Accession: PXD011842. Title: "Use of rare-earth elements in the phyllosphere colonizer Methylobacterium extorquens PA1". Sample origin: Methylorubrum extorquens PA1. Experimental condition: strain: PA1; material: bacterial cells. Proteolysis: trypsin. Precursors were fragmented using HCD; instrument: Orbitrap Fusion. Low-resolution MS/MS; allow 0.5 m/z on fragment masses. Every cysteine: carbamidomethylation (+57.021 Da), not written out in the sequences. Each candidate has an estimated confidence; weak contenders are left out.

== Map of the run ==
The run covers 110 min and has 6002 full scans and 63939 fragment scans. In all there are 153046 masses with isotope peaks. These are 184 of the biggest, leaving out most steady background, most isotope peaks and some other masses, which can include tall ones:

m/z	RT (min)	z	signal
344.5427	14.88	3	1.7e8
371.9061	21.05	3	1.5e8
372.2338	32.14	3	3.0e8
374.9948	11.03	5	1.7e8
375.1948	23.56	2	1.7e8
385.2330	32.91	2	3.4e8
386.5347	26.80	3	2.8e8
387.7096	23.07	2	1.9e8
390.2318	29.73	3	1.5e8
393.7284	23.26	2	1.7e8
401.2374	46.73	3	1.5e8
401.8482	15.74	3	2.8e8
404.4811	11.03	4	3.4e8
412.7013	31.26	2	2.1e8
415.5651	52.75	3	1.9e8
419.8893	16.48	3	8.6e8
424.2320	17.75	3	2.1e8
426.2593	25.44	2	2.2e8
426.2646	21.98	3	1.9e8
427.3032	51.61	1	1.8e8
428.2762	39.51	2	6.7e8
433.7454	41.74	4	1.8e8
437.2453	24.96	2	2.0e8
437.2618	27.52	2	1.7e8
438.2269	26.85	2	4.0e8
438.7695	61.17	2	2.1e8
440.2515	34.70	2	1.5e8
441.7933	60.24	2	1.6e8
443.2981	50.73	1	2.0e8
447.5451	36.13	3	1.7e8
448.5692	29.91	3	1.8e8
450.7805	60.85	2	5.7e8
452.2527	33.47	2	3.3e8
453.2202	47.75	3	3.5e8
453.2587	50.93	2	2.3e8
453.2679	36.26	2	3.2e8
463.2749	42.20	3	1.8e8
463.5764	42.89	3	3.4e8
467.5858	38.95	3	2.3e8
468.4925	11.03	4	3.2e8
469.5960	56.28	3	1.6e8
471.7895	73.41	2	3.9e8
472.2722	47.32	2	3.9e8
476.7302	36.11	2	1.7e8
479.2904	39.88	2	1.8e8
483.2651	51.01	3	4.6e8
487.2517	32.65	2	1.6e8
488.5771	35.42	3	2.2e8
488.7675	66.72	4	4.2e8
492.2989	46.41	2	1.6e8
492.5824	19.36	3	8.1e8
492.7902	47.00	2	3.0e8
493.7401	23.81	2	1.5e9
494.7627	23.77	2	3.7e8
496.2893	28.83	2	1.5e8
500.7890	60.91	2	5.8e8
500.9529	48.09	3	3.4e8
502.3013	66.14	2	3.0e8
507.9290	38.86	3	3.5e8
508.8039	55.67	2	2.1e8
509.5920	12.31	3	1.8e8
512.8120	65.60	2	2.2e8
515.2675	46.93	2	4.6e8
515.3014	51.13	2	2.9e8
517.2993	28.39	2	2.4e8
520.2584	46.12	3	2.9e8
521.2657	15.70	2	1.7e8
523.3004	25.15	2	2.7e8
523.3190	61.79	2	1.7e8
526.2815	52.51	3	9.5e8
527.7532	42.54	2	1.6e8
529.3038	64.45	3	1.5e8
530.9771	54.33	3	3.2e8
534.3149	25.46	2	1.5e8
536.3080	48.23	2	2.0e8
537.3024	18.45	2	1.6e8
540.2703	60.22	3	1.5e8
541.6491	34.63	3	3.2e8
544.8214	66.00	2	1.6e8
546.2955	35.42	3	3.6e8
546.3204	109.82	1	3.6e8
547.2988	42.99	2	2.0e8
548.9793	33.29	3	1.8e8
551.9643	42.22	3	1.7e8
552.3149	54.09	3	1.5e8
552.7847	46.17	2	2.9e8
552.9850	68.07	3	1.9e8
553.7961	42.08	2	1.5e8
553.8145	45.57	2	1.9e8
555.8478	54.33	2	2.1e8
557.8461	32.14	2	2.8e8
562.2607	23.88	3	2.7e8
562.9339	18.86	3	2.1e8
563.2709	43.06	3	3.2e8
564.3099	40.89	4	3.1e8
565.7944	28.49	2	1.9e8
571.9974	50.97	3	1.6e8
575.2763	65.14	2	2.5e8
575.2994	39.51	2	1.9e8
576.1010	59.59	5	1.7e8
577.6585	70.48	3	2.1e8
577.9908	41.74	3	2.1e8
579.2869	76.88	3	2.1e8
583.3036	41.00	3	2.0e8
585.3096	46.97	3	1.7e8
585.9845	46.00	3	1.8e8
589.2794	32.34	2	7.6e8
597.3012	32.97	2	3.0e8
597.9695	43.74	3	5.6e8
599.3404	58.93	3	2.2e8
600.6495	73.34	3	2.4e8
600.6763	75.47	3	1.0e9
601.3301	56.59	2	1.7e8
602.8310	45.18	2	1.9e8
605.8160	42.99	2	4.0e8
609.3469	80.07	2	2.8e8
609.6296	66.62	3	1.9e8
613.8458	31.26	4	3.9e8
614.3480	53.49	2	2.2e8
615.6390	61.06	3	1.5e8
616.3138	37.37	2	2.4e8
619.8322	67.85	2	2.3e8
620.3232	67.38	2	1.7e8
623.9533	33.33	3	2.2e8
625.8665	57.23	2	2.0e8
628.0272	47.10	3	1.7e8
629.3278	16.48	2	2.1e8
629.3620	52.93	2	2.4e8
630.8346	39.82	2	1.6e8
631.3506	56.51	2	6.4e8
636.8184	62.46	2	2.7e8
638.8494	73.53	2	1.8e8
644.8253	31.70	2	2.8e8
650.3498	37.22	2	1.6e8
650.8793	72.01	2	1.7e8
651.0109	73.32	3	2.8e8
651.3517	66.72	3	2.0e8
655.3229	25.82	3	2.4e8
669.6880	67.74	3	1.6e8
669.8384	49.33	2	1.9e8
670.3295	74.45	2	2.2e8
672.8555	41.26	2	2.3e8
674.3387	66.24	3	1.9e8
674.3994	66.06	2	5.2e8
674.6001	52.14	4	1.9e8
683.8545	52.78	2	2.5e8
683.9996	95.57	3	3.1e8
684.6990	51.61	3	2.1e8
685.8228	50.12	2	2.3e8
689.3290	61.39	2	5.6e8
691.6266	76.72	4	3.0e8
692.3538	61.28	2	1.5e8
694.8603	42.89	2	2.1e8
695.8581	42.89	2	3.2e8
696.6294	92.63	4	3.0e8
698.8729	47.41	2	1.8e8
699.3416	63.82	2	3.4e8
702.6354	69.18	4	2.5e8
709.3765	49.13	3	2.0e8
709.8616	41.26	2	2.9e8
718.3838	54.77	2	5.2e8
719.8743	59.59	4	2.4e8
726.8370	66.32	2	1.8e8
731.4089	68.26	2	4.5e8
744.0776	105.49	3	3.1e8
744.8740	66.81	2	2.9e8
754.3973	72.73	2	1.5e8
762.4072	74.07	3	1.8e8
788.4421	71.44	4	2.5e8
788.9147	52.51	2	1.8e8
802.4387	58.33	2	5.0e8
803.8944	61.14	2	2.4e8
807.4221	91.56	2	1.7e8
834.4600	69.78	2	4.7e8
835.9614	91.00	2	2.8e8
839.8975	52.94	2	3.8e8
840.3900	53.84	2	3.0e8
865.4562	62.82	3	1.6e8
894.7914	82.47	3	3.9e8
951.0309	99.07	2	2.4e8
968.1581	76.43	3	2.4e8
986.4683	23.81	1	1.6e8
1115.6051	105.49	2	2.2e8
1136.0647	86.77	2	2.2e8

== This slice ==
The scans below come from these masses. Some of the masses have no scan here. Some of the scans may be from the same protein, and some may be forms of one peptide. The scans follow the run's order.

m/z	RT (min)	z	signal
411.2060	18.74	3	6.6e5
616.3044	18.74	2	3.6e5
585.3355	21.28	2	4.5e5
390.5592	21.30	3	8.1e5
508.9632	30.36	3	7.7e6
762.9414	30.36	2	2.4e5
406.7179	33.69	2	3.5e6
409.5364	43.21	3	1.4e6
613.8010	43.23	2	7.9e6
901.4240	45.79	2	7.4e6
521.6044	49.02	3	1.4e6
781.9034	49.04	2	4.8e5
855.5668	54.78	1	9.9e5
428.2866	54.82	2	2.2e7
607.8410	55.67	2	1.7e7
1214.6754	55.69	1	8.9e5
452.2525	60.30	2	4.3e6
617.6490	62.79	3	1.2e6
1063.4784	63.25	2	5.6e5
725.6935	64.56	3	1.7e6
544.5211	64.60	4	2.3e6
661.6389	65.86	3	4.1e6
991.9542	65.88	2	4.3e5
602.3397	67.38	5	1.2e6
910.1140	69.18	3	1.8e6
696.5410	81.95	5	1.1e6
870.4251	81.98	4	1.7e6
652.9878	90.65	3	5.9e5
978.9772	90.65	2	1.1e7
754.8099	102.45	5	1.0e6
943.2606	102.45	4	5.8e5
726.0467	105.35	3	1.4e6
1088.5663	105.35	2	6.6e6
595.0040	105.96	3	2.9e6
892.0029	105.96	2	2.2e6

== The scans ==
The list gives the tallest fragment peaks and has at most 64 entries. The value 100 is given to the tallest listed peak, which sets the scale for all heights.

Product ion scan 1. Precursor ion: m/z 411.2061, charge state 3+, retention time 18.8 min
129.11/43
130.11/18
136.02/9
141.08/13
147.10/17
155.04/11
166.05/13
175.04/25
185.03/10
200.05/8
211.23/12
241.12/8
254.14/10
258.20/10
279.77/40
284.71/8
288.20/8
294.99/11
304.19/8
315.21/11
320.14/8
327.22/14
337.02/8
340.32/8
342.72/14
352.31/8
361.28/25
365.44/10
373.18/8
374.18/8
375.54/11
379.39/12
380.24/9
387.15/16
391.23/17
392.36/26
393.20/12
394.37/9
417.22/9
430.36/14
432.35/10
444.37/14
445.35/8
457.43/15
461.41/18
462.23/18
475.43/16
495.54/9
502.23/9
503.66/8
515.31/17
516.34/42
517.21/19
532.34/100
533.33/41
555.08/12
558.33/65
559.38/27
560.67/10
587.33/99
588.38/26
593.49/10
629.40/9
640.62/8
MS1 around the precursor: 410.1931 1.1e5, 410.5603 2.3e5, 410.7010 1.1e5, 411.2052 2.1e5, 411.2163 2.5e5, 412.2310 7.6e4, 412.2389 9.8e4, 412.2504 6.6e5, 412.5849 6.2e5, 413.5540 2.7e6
What each peak is:
532.34 → y5
587.33 → b5
516.34 → b4
533.33 → y5 13C
588.38 → b5 13C
175.04 → y1
361.28 → y3
517.21 → b4 13C
387.15 → b3
475.43 → y4
379.39 → b7^2
Call: DRDEAIGNSVR (prob. 0.99)
Source protein: Protein RecA (recA, A0A1S1P431, Methylorubrum extorquens)

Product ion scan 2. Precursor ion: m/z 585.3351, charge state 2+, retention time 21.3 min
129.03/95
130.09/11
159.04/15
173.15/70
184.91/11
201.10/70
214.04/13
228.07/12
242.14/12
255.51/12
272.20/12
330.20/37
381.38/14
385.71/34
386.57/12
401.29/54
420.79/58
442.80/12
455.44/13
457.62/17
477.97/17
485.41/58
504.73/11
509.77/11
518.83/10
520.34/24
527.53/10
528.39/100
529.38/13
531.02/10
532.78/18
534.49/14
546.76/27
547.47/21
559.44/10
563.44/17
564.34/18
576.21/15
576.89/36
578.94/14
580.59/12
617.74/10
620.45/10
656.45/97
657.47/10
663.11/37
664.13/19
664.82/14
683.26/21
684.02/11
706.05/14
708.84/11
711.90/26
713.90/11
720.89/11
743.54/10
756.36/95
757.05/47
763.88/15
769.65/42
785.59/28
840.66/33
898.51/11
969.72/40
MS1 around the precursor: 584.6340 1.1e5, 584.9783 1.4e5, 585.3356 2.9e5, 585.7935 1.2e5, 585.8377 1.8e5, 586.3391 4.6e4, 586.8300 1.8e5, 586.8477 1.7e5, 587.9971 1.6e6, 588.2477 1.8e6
What each peak is:
528.39 → y5
656.45 → y6
201.10 → b2
173.15 → a2
485.41 → y9^2
420.79 → y8^2
401.29 → b4
769.65 → y7
969.72 → y9
330.20 → b3
385.71 → y7^2
840.66 → y8
529.38 → y5 13C
272.20 → y2
898.51 → b9
657.47 → y6 13C
Call: TVEALKAANPR (prob. 0.99)
Source protein: Hopanoid biosynthesis associated radical SAM protein HpnJ (hpnJ, A0A1S1P5S0, Methylorubrum extorquens)

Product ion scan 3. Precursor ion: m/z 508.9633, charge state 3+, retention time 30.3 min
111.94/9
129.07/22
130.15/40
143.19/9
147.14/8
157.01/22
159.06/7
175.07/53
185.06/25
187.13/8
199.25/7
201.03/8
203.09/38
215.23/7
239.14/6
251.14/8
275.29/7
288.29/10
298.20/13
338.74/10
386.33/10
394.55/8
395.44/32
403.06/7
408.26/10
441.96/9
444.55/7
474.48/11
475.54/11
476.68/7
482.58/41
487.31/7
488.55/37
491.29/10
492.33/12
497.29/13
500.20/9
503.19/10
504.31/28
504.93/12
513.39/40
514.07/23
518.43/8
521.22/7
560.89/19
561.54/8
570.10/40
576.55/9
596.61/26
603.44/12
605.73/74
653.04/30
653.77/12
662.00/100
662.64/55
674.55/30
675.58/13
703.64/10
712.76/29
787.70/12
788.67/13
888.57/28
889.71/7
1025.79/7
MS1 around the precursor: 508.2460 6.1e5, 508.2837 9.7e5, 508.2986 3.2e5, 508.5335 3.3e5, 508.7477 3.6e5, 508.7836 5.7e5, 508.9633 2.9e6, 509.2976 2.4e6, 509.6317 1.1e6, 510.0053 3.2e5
What each peak is:
662.00 → y12^2
605.73 → y11^2
175.07 → a2
570.10 → y10^2
513.39 → y9^2
203.09 → b2
674.55 → y6
653.04 → y12-18^2
712.76 → y13^2
888.57 → y8
596.61 → y11-18^2
185.06 → b2-18
129.07 → y1-18
298.20 → b3-18
675.58 → y6 13C
787.70 → y7
603.44 → y5
475.54 → y13^3
474.48 → y4
703.64 → y13-18^2
503.19 → precursor-18^3
288.29 → a3
441.96 → y12^3
500.20 → b5
394.55 → y7^2
147.14 → y1
1025.79 → y9
275.29 → y2
403.06 → y3
889.71 → y8 13C
Call: TTLALHTIAEAQKK (prob. 0.99)
Source protein: Protein RecA (recA, A0A1S1P431, Methylorubrum extorquens)

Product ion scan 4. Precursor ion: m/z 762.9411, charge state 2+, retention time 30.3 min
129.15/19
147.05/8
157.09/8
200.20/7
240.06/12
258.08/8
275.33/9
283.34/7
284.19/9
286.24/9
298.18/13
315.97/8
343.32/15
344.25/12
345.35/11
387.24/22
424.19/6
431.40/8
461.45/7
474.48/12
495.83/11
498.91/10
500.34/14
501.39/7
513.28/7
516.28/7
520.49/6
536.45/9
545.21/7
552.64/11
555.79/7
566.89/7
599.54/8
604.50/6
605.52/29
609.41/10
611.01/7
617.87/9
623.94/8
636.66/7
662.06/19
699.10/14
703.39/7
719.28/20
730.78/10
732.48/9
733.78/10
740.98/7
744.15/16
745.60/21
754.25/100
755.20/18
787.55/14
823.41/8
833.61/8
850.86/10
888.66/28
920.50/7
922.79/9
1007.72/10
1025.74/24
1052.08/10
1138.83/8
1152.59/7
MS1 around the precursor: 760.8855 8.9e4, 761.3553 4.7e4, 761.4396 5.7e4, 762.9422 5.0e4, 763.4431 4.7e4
The same neutral mass as scan 3, at another charge and at about the same time. Shared peaks include scan 3's y1, y2, y4, y7, y8, y9, y11^2 and y12^2.
What each peak is:
754.25 → precursor-18^2
605.52 → y11^2
888.66 → y8
1025.74 → y9
387.24 → b4
662.06 → y12^2
129.15 → y1-18
787.55 → y7
500.34 → b5
298.18 → b3-18
474.48 → y4
609.41 → a6
1007.72 → y9-18
922.79 → b9
275.33 → y2
833.61 → b8-18
1138.83 → y10
147.05 → y1
Call: TTLALHTIAEAQKK (prob. 0.99)
Source protein: Protein RecA (recA, A0A1S1P431, Methylorubrum extorquens)

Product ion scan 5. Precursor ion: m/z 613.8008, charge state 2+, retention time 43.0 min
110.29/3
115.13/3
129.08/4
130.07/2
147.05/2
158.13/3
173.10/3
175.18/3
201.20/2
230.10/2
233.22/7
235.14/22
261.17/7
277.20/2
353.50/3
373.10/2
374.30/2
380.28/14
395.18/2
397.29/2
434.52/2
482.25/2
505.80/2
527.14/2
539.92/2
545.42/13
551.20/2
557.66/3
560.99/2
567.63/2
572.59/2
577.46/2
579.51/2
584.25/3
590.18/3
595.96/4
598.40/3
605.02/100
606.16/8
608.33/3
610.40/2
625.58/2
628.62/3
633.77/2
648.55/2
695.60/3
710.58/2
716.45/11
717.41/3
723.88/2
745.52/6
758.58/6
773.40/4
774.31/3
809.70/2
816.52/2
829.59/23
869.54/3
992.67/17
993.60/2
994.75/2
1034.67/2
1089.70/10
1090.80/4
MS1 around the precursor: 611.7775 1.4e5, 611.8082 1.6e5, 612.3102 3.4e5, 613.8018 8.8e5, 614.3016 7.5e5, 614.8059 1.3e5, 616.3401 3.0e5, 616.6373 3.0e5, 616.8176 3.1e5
What each peak is:
605.02 → precursor-18^2
829.59 → y7
235.14 → b2
992.67 → y8
380.28 → b3-18
545.42 → y9^2
716.45 → y6
1089.70 → y9
745.52 → b6
1090.80 → y9 13C
175.18 → y1
717.41 → y6 13C
158.13 → y1-17
598.40 → b5
482.25 → y4
993.60 → y8 13C
Call: HPYISFYSGR (prob. 0.99)
Source protein: Hopanoid biosynthesis associated radical SAM protein HpnJ (hpnJ, A0A1S1P5S0, Methylorubrum extorquens)

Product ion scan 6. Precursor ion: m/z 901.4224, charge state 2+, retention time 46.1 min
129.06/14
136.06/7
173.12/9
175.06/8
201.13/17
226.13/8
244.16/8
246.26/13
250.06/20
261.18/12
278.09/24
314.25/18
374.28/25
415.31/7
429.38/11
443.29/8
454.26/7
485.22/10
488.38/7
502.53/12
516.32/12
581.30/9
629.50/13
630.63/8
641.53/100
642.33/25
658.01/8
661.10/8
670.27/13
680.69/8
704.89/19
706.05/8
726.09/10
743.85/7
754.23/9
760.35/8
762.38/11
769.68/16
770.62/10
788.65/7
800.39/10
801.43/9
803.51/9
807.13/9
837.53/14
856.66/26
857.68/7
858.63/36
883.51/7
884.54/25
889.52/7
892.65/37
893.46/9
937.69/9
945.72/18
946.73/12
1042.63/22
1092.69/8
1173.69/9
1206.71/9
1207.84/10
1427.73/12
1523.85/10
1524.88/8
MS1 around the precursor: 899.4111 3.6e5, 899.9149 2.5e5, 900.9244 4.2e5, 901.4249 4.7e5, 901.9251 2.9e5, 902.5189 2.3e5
What each peak is:
641.53 → y6
892.65 → precursor-18^2
856.66 → y8
374.28 → y3
642.33 → y6 13C
1042.63 → y10
314.25 → b3
201.13 → b2
769.68 → y7
246.26 → y2
629.50 → b6
770.62 → y7 13C
1173.69 → y11
173.12 → a2
443.29 → b4
680.69 → y13^2
760.35 → b7
175.06 → y1
415.31 → a4
857.68 → y8 13C
Call: AEIEGEMGESQPGLQAR (prob. 0.99)
Source protein: Protein RecA (recA, A0A1S1P431, Methylorubrum extorquens)

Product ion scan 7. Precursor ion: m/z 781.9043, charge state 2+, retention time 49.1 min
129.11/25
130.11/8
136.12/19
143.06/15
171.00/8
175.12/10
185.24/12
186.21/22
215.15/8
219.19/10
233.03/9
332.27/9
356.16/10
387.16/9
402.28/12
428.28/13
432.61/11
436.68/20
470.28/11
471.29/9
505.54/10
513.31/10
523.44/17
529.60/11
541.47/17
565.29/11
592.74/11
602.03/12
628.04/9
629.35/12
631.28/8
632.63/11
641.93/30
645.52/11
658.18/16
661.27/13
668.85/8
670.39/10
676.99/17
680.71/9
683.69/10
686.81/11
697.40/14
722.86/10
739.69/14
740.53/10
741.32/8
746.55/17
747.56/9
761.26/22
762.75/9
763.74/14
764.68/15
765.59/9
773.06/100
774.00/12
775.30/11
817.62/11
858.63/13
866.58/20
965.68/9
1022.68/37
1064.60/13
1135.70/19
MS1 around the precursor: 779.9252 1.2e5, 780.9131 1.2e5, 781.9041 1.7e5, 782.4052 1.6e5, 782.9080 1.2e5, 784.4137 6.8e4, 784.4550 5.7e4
What each peak is:
773.06 → precursor-18^2
1022.68 → y9
866.58 → y7
1135.70 → y10
541.47 → b5
523.44 → b5-18
697.40 → b7
428.28 → b4
632.63 → y11^2
332.27 → y3
965.68 → y8
215.15 → a2
Call: ELGKLGVTWSCNAK (prob. 0.99)
Source protein: Hopanoid biosynthesis associated radical SAM protein HpnJ (hpnJ, A0A1S1P5S0, Methylorubrum extorquens)

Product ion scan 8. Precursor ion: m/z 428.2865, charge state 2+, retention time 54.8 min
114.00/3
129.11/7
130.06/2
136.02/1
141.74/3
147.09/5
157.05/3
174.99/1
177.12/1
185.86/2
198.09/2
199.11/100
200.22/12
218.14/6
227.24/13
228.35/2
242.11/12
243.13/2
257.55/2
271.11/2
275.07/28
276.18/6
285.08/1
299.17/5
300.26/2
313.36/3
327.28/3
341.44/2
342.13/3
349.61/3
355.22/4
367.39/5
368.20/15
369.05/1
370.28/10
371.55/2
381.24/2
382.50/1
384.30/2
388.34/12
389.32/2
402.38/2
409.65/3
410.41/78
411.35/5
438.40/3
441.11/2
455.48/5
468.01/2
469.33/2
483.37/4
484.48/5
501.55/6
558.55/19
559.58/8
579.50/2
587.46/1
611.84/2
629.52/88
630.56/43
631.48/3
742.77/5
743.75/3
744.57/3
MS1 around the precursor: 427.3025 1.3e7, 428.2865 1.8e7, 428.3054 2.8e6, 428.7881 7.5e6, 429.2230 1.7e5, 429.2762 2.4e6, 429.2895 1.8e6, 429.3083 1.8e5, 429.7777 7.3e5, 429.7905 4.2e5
What each peak is:
199.11 → a2
629.52 → y7
630.56 → y7 13C
275.07 → y3
558.55 → y6
227.24 → b2
388.34 → y4
370.28 → y4-18
559.58 → y6 13C
129.11 → y1-18
501.55 → y5
218.14 → y2
484.48 → y5-17
147.09 → y1
355.22 → b4
327.28 → a4
389.32 → y4 13C
Call: LIAGLIGAK (prob. 0.99)
Source protein: Hopanoid biosynthesis associated radical SAM protein HpnJ (hpnJ, A0A1S1P5S0, Methylorubrum extorquens)

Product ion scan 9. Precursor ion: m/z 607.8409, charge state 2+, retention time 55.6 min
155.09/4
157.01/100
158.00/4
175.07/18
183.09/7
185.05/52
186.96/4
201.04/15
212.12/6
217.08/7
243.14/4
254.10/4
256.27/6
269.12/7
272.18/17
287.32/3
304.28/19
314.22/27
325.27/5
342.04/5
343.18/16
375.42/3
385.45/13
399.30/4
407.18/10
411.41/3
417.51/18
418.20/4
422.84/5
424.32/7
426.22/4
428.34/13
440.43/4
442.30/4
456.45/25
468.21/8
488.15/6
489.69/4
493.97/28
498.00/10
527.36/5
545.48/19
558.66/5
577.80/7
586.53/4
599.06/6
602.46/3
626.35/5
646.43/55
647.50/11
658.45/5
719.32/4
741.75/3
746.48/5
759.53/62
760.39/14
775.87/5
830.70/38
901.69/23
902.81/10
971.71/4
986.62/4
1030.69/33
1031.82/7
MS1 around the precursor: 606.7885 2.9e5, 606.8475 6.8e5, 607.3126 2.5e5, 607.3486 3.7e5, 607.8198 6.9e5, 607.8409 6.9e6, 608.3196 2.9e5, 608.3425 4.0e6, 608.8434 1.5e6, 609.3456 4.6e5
What each peak is:
157.01 → a2 or y1-18
759.53 → y6
646.43 → y5
185.05 → b2
830.70 → y7
1030.69 → y9
314.22 → b3
456.45 → b5
901.69 → y8
304.28 → y2
545.48 → y4
175.07 → y1
417.51 → y3
760.39 → y6 13C
385.45 → b4
428.34 → a5
647.50 → y5 13C
902.81 → y8 13C
1031.82 → y9 13C
599.06 → precursor-18^2
527.36 → y4-18
399.30 → y3-18
287.32 → y2-17
Call: AIEAALTQIER (prob. 0.99)
Source protein: Protein RecA (recA, A0A1S1P431, Methylorubrum extorquens)

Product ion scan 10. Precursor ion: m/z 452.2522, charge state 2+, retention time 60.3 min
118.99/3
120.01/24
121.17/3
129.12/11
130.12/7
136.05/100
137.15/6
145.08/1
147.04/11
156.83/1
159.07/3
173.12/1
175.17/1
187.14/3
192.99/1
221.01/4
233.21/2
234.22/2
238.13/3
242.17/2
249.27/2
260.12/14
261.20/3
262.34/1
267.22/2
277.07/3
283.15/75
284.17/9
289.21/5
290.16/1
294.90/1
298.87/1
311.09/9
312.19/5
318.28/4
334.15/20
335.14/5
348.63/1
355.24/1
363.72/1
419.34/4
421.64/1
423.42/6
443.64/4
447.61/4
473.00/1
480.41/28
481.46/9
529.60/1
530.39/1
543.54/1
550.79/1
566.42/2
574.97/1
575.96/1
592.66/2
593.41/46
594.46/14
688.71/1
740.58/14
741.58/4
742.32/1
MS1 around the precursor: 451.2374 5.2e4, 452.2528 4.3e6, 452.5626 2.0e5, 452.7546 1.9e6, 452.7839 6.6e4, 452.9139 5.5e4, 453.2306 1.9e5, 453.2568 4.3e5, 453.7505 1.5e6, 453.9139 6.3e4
What each peak is:
283.15 → a2
593.41 → y5
480.41 → y4
120.01 → imm. F
740.58 → y6
260.12 → y2
594.46 → y5 13C
129.12 → y1-18
147.04 → y1
311.09 → b2
423.42 → y3
741.58 → y6 13C
242.17 → y2-18
Call: YFIGYLK (prob. 0.99)
Source protein: Hopanoid biosynthesis associated radical SAM protein HpnJ (hpnJ, A0A1S1P5S0, Methylorubrum extorquens)

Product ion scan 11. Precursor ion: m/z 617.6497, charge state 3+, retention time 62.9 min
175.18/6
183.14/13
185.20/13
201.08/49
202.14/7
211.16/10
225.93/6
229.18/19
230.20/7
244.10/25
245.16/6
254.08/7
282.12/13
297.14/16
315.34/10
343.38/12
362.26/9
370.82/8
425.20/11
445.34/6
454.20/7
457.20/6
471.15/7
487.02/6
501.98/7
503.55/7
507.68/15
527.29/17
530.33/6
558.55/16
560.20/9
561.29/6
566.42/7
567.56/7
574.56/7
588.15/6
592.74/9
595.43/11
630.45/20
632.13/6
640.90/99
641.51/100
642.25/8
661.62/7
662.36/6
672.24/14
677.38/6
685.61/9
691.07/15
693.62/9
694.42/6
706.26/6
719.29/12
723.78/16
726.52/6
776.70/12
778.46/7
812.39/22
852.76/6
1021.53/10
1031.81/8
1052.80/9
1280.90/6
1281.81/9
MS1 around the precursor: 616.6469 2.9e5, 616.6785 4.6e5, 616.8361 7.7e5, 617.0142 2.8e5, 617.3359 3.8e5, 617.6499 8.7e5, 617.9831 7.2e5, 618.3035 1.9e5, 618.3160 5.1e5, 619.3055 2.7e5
What each peak is:
640.90 → y11^2
201.08 → a2
812.39 → y15^2
229.18 → b2
282.12 → b3-18
719.29 → y13^2
776.70 → y14^2
425.20 → y3
595.43 → y5
211.16 → b2-18
1052.80 → y9
362.26 → y6^2
592.74 → y10^2
454.20 → b5-18
1280.90 → y11
175.18 → y1
Call: EVADGVPMSEIKGLSYR (prob. 0.99)
Source protein: Hopanoid biosynthesis associated radical SAM protein HpnJ (hpnJ, A0A1S1P5S0, Methylorubrum extorquens)

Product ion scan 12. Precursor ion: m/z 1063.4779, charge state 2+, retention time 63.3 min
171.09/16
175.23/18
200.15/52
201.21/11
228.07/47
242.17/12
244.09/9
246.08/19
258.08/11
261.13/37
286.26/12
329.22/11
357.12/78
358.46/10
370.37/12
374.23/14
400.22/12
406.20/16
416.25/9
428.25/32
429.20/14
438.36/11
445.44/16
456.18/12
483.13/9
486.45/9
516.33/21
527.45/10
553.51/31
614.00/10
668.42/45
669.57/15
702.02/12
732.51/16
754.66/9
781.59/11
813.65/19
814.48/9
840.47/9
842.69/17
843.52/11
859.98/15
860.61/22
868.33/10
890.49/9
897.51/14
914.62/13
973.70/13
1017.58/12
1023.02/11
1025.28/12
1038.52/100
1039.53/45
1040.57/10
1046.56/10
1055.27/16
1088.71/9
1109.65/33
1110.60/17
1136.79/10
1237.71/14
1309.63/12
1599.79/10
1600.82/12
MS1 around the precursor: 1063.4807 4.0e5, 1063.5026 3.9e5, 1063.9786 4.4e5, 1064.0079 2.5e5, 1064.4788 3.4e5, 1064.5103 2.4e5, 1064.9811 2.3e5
What each peak is:
1038.52 → y8
228.07 → y2-18
668.42 → y5
1039.53 → y8 13C
1109.65 → y9
428.25 → a5
553.51 → y4
246.08 → y2
175.23 → y1
1110.60 → y9 13C
171.09 → b2
406.20 → y3
669.57 → y5 13C
1237.71 → y10
456.18 → b5
1017.58 → b11
242.17 → a3
1600.82 → y14 13C
781.59 → y6
438.36 → b5-18
527.45 → b6
1599.79 → y14
1088.71 → b12
Call: VAVDAAGSM(+15.99)AQAPCIDFCAR (prob. 0.99)
Source protein: Hopanoid biosynthesis associated radical SAM protein HpnJ (hpnJ, A0A1S1P5S0, Methylorubrum extorquens)

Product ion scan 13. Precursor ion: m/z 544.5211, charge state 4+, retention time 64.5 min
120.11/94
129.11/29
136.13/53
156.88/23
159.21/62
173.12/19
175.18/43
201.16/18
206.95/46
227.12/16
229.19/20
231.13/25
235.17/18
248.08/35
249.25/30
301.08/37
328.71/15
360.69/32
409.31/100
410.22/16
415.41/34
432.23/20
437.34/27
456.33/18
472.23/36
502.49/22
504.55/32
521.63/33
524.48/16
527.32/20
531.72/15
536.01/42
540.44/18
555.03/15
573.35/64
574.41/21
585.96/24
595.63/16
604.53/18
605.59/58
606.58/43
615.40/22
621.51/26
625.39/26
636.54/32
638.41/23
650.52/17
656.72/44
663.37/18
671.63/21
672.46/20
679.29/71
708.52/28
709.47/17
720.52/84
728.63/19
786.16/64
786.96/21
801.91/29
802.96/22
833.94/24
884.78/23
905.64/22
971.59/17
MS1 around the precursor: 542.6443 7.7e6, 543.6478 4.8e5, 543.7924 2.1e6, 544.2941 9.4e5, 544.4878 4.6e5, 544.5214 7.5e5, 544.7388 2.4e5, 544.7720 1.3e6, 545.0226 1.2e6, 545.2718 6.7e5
What each peak is:
409.31 → y3
120.11 → imm. F
720.52 → y6
679.29 → y12^2
573.35 → b6
786.16 → b15^2
605.59 → y5
136.13 → imm. Y
175.18 → y1
360.69 → b7^2 or y6^2
636.54 → b12^2
801.91 → y14^2
621.51 → y11^2
585.96 → y10^2
502.49 → b5
574.41 → b6 13C
229.19 → y2-17
728.63 → y13^2 or b14^2
540.44 → precursor-18^4
410.22 → y3 13C
Call: KGGVCAFVDAEHALDPVYAR (prob. 0.99)
Source protein: Protein RecA (recA, A0A1S1P431, Methylorubrum extorquens)

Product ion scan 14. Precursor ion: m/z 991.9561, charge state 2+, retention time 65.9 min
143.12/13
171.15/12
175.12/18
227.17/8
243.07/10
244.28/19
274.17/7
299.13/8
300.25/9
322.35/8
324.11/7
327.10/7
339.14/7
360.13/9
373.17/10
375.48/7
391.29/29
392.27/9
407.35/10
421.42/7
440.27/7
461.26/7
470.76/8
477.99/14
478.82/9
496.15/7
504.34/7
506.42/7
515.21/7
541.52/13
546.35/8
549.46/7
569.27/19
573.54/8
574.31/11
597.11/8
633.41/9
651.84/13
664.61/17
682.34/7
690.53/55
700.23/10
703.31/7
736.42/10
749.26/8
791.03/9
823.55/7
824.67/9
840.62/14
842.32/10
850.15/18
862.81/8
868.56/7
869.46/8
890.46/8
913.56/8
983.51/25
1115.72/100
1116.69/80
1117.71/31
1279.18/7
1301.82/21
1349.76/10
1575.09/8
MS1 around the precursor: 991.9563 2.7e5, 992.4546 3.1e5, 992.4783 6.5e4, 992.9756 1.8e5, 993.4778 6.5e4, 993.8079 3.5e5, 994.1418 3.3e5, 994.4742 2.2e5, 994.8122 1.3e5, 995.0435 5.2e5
What each peak is:
1115.72 → y10
1116.69 → y10 13C
690.53 → y6
391.29 → b3-18
1301.82 → y11
244.28 → b2-18
569.27 → b4
175.12 → y1
840.62 → a6
541.52 → a4
633.41 → y5
392.27 → b3-18 13C
1575.09 → y13
890.46 → y8
549.46 → y10-18^2
868.56 → b6
823.55 → b14^2
682.34 → b5
421.42 → y3-18
Call: CTFCLWPQTVGGHTYR (prob. 0.99)
Source protein: Hopanoid biosynthesis associated radical SAM protein HpnJ (hpnJ, A0A1S1P5S0, Methylorubrum extorquens)

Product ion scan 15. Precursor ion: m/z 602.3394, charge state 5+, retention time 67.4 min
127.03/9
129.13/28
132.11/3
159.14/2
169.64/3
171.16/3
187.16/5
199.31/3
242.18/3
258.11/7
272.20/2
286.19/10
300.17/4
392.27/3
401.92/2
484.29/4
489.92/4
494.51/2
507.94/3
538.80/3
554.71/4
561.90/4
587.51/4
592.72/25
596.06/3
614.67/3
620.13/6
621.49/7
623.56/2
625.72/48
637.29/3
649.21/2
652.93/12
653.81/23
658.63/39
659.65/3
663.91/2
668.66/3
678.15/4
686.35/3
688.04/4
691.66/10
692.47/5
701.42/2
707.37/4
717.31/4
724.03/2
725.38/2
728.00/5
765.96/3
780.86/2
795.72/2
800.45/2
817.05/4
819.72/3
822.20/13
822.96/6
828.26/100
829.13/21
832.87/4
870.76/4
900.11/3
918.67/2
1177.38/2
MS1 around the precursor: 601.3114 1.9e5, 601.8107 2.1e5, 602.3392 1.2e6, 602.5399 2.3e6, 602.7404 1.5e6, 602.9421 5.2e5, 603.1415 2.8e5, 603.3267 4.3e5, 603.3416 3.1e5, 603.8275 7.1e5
What each peak is: none made
Call: not identified

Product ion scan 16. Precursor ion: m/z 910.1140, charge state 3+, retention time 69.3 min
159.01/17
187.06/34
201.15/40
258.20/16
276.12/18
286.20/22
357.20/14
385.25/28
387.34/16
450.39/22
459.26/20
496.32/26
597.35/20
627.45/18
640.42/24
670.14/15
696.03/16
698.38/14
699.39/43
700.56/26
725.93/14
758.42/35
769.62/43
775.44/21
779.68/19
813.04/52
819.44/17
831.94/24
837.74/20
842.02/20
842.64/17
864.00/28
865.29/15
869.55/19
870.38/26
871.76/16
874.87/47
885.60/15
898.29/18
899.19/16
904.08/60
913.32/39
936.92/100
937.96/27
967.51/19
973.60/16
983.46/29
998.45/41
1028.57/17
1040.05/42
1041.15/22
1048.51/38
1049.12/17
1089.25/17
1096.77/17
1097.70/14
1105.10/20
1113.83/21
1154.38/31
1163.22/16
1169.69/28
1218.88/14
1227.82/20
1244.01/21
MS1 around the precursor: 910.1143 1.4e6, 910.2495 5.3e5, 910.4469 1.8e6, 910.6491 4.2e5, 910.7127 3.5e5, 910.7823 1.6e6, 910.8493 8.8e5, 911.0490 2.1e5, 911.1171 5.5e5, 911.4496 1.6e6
What each peak is:
904.08 → precursor-18^3
699.39 → b13^2
1048.51 → b20^2
1244.01 → y24^2
1105.10 → b21^2
837.74 → y16^2 or b24^3
276.12 → y3
898.29 → b17^2
258.20 → y3-18
885.60 → y17-18^2
725.93 → b14-18^2
Call: QNSGLVADRILETAKPTADDLDEGEA (prob. 0.90)
Source protein: Protein RecA (recA, A0A1S1P431, Methylorubrum extorquens)

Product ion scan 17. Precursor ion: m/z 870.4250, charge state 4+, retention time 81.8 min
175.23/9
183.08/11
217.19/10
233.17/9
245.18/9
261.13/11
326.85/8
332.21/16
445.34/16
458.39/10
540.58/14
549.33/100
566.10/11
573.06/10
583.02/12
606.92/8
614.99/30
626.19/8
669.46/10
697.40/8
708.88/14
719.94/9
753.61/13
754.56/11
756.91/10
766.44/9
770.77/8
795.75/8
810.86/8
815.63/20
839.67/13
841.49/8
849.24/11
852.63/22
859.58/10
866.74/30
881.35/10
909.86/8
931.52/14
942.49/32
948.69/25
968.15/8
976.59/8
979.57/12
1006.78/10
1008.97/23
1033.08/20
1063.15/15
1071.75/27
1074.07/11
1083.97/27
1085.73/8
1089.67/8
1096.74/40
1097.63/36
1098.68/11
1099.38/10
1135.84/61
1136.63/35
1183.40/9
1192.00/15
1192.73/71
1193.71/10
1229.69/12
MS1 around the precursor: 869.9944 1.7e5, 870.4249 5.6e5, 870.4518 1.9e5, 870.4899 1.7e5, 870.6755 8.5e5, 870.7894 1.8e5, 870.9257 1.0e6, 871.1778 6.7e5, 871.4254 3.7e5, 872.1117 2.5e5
What each peak is:
1135.84 → b20^2
1096.74 → y9
942.49 → y23^3
1071.75 → b19^2
948.69 → b17^2
852.63 → y7
815.63 → y20^3
753.61 → y6
669.46 → y11^2
175.23 → y1
909.86 → b24^3
326.85 → y5^2
Call: DANGVVVHNEDREIMTDMDQLPFVTSVYKR (prob. 0.90)
Source protein: Hopanoid biosynthesis associated radical SAM protein HpnJ (hpnJ, A0A1S1P5S0, Methylorubrum extorquens)

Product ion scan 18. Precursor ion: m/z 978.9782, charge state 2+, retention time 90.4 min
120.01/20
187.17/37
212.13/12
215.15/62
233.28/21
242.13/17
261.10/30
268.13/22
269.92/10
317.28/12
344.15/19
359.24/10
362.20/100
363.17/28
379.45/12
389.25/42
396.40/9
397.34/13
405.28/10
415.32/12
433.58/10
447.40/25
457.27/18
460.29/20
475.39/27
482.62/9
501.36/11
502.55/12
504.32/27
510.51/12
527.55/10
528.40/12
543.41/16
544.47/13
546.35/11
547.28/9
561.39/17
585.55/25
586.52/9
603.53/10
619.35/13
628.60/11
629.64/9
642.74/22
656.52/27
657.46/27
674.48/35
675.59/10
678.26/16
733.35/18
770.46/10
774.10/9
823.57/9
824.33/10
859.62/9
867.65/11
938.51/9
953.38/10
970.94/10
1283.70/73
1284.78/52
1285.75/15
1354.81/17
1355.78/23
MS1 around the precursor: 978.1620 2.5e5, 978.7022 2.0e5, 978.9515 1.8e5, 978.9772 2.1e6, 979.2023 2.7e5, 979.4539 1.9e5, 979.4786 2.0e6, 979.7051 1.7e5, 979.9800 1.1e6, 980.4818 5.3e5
What each peak is:
362.20 → b3
1283.70 → y13
215.15 → b2
1284.78 → y13 13C
187.17 → a2
674.48 → b6
363.17 → b3 13C
656.52 → b6-18
475.39 → b4
504.32 → y6
585.55 → b5-18
447.40 → y5 or a4
120.01 → imm. F
344.15 → b3-18
457.27 → b4-18
1354.81 → y14
543.41 → y11^2
619.35 → y7
603.53 → b5
675.59 → b6 13C
823.57 → y9
938.51 → y10
Call: TLFLQAPTFDGFDGGAGSR (prob. 0.99)
Source protein: Hopanoid biosynthesis associated radical SAM protein HpnJ (hpnJ, A0A1S1P5S0, Methylorubrum extorquens)

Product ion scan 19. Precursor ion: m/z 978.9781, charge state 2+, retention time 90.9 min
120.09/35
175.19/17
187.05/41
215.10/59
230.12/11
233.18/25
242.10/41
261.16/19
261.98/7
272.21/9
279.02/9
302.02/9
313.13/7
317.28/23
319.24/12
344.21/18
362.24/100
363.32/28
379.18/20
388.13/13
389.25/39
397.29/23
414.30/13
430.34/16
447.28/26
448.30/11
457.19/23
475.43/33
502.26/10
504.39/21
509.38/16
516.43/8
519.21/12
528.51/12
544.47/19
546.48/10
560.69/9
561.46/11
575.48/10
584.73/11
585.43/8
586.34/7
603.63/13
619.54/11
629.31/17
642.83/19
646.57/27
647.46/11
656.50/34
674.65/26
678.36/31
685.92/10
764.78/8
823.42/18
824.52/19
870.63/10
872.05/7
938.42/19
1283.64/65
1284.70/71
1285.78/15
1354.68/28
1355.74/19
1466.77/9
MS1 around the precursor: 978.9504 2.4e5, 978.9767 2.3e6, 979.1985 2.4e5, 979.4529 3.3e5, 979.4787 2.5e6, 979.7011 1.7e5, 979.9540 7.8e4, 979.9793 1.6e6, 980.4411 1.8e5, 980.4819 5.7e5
The same precursor as scan 18 and at about the same time. Recurring here: scan 18's b2, b3, b4, y6, y9, y10, y13 and y14.
What each peak is:
362.24 → b3
1283.64 → y13
215.10 → b2
187.05 → a2
120.09 → imm. F
656.50 → b6-18
475.43 → b4
1354.68 → y14
363.32 → b3 13C
447.28 → y5
504.39 → y6
1355.74 → y14 13C
938.42 → y10
344.21 → b3-18
823.42 → y9
175.19 → y1
430.34 → y5-17
319.24 → y3
448.30 → y5 13C
575.48 → a5
585.43 → b5-18
872.05 → y17^2
Call: TLFLQAPTFDGFDGGAGSR (prob. 0.99)
Source protein: Hopanoid biosynthesis associated radical SAM protein HpnJ (hpnJ, A0A1S1P5S0, Methylorubrum extorquens)

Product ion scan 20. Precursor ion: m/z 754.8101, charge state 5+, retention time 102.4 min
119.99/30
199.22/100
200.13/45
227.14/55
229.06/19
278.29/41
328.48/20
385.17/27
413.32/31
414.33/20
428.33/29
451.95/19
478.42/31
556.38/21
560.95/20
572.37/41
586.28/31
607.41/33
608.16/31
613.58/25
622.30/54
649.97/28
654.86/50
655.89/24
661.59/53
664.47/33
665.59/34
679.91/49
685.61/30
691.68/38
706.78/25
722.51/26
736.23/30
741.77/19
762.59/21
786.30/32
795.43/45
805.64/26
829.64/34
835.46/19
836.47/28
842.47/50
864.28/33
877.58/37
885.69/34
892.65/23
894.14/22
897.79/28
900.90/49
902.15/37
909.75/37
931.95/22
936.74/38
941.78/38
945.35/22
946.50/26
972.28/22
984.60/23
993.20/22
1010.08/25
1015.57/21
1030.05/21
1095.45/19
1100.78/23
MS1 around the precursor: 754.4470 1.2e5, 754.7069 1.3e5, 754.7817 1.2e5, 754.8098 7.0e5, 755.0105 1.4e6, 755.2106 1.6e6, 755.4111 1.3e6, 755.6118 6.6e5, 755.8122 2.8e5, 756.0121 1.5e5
What each peak is:
199.22 → a2
227.14 → b2
941.78 → b17^2
877.58 → b16^2
664.47 → y6
478.42 → y4
413.32 → b4
736.23 → b13^2
119.99 → imm. F
385.17 → a4
945.35 → y17^2
1015.57 → y9
451.95 → y8^2
Call: LIDAPPHNIKLEEIVAQANDFDLVVLHTSVPSFK (prob. 0.90)
Source protein: Hopanoid biosynthesis associated radical SAM protein HpnJ (hpnJ, A0A1S1P5S0, Methylorubrum extorquens)

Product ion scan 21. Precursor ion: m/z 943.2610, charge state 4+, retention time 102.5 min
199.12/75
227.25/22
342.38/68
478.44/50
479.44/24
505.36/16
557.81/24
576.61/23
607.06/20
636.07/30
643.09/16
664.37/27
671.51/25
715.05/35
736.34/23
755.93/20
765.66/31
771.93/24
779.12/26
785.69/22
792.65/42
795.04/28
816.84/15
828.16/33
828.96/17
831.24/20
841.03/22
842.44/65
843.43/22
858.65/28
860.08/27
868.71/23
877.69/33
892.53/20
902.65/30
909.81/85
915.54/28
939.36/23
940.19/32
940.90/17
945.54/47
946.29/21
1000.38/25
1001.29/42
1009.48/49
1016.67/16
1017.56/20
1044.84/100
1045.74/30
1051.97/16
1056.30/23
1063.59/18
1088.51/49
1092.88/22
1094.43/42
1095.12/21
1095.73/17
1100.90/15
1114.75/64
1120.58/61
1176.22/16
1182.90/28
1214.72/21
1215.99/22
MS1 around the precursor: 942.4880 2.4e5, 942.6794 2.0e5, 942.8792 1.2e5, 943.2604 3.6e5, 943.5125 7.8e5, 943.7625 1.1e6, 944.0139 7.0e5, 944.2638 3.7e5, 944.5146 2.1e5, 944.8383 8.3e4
Same neutral mass as scan 20, in a different charge state and at about the same time. The peaks in common include that scan's b2, b13^2, b16^2 and y4.
What each peak is:
1044.84 → y19^2
909.81 → y16^2
342.38 → b3
842.44 → b15^2
1114.75 → y10
478.44 → y4
1009.48 → y18^2
792.65 → b14^2
1094.43 → y20^2
877.69 → b16^2
765.66 → y7
902.65 → y8
858.65 → b8
671.51 → b12^2
736.34 → b13^2
227.25 → b2
607.06 → b11^2
Call: LIDAPPHNIKLEEIVAQANDFDLVVLHTSVPSFK (prob. 0.90)
Source protein: Hopanoid biosynthesis associated radical SAM protein HpnJ (hpnJ, A0A1S1P5S0, Methylorubrum extorquens)

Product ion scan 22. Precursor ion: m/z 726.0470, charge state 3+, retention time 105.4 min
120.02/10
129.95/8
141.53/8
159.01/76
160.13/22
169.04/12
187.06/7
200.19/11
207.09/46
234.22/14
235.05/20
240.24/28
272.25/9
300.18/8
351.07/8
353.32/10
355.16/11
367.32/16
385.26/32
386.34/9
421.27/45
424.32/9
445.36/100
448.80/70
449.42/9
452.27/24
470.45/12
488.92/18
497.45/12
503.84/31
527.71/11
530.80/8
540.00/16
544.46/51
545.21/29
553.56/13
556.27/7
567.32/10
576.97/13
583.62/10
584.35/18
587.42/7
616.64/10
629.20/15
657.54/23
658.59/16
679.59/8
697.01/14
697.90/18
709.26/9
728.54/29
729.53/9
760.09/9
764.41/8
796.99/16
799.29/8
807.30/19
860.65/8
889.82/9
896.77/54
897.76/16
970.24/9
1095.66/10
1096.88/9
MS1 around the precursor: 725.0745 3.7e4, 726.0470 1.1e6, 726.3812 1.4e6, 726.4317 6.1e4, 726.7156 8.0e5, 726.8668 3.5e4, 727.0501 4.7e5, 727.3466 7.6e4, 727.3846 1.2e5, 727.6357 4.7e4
What each peak is:
445.36 → y4
159.01 → imm. W
448.80 → y9^2
896.77 → y9
544.46 → y5
207.09 → a2
421.27 → b3
503.84 → y10-18^2
728.54 → y7
657.54 → y6
697.90 → y13^2
584.35 → b4
897.76 → y9 13C
796.99 → y15^2
234.22 → y2
576.97 → b9^2
1095.66 → y11
729.53 → y7 13C
764.41 → b6-18
556.27 → a4
Call: SFWYPTWLAQPAALVPNSK (prob. 0.99)
Source protein: Hopanoid biosynthesis associated radical SAM protein HpnJ (hpnJ, A0A1S1P5S0, Methylorubrum extorquens)

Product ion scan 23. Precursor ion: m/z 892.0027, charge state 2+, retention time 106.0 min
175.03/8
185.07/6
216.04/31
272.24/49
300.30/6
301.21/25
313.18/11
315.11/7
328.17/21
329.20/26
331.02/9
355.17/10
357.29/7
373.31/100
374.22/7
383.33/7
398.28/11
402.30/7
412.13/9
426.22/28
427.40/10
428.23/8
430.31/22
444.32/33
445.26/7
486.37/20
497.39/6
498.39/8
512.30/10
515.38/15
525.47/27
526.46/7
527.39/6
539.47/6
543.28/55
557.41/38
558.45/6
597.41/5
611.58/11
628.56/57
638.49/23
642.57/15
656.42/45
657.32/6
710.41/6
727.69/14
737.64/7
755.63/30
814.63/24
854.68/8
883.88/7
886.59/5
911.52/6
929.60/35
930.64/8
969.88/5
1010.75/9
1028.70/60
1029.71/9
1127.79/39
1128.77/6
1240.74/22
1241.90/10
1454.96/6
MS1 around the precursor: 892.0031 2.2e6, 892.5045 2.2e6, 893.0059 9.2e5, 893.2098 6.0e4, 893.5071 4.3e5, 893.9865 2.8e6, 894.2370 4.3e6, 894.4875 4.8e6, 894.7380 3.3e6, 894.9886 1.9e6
What each peak is:
373.31 → y3
1028.70 → y10
628.56 → y6
543.28 → b6
272.24 → y2
656.42 → b7
1127.79 → y11
557.41 → y5
929.60 → y9
444.32 → b5
216.04 → b3
755.63 → b8
426.22 → b5-18
525.47 → b6-18
329.20 → b4
301.21 → a4
814.63 → y8
638.49 → b7-18
1240.74 → y12
486.37 → y4
515.38 → a6
727.69 → y7 or a8
611.58 → y6-17
1241.90 → y12 13C
427.40 → b5-18 13C
355.17 → y3-18
1010.75 → y10-18
1029.71 → y10 13C
930.64 → y9 13C
175.03 → y1
854.68 → b9
445.26 → b5 13C
737.64 → b8-18
374.22 → y3 13C
526.46 → b6-18 13C
1454.96 → y14
1128.77 → y11 13C
911.52 → y9-18
657.32 → b7 13C
710.41 → y7-17
558.45 → y5 13C
539.47 → y5-18
Call: SGAIDVLVVDSVAALTPR (prob. 0.99)
Source protein: Protein RecA (recA, A0A1S1P431, Methylorubrum extorquens)

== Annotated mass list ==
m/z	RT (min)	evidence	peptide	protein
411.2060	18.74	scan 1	DRDEAIGNSVR	recA
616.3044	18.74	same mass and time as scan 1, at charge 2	DRDEAIGNSVR	recA
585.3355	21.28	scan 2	TVEALKAANPR	hpnJ
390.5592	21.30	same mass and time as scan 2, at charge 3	TVEALKAANPR	hpnJ
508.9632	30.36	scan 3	TTLALHTIAEAQKK	recA
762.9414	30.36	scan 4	TTLALHTIAEAQKK	recA
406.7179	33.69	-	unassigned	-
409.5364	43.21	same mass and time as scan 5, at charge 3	HPYISFYSGR	hpnJ
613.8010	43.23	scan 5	HPYISFYSGR	hpnJ
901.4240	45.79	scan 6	AEIEGEMGESQPGLQAR	recA
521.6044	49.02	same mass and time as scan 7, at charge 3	ELGKLGVTWSCNAK	hpnJ
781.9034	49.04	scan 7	ELGKLGVTWSCNAK	hpnJ
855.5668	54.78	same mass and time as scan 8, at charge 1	LIAGLIGAK	hpnJ
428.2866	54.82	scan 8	LIAGLIGAK	hpnJ
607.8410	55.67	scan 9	AIEAALTQIER	recA
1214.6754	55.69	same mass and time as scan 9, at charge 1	AIEAALTQIER	recA
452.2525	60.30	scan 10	YFIGYLK	hpnJ
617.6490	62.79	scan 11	EVADGVPMSEIKGLSYR	hpnJ
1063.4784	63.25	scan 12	VAVDAAGSM(+15.99)AQAPCIDFCAR	hpnJ
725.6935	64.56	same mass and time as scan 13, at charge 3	KGGVCAFVDAEHALDPVYAR	recA
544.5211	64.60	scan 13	KGGVCAFVDAEHALDPVYAR	recA
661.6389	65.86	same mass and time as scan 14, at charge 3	CTFCLWPQTVGGHTYR	hpnJ
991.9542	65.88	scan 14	CTFCLWPQTVGGHTYR	hpnJ
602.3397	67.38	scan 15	unassigned	-
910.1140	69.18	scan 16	QNSGLVADRILETAKPTADDLDEGEA	recA
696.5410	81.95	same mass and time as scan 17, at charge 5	DANGVVVHNEDREIMTDMDQLPFVTSVYKR	hpnJ
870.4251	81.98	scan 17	DANGVVVHNEDREIMTDMDQLPFVTSVYKR	hpnJ
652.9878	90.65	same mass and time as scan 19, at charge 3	TLFLQAPTFDGFDGGAGSR	hpnJ
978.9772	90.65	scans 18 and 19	TLFLQAPTFDGFDGGAGSR	hpnJ
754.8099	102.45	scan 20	LIDAPPHNIKLEEIVAQANDFDLVVLHTSVPSFK	hpnJ
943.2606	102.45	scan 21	LIDAPPHNIKLEEIVAQANDFDLVVLHTSVPSFK	hpnJ
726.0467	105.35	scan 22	SFWYPTWLAQPAALVPNSK	hpnJ
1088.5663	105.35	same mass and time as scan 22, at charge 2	SFWYPTWLAQPAALVPNSK	hpnJ
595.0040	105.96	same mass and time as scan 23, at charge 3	SGAIDVLVVDSVAALTPR	recA
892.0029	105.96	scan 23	SGAIDVLVVDSVAALTPR	recA

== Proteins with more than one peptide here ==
- Scans 1, 3, 4, 6, 9, 13, 16 and 23: 7 peptides of Protein RecA (recA, A0A1S1P431, Methylorubrum extorquens). These scans cover residues 24-34, 89-121, 151-185, 249-259 and 341-366 of its 366 residues.
- Scans 2, 5, 7, 8, 10, 11, 12, 14, 17, 18, 19, 20, 21 and 22: 12 peptides of Hopanoid biosynthesis associated radical SAM protein HpnJ (hpnJ, A0A1S1P5S0, Methylorubrum extorquens). These scans cover residues 3-21, 30-82, 87-126, 135-181, 188-204, 210-225 and 269-282 of its 474 residues.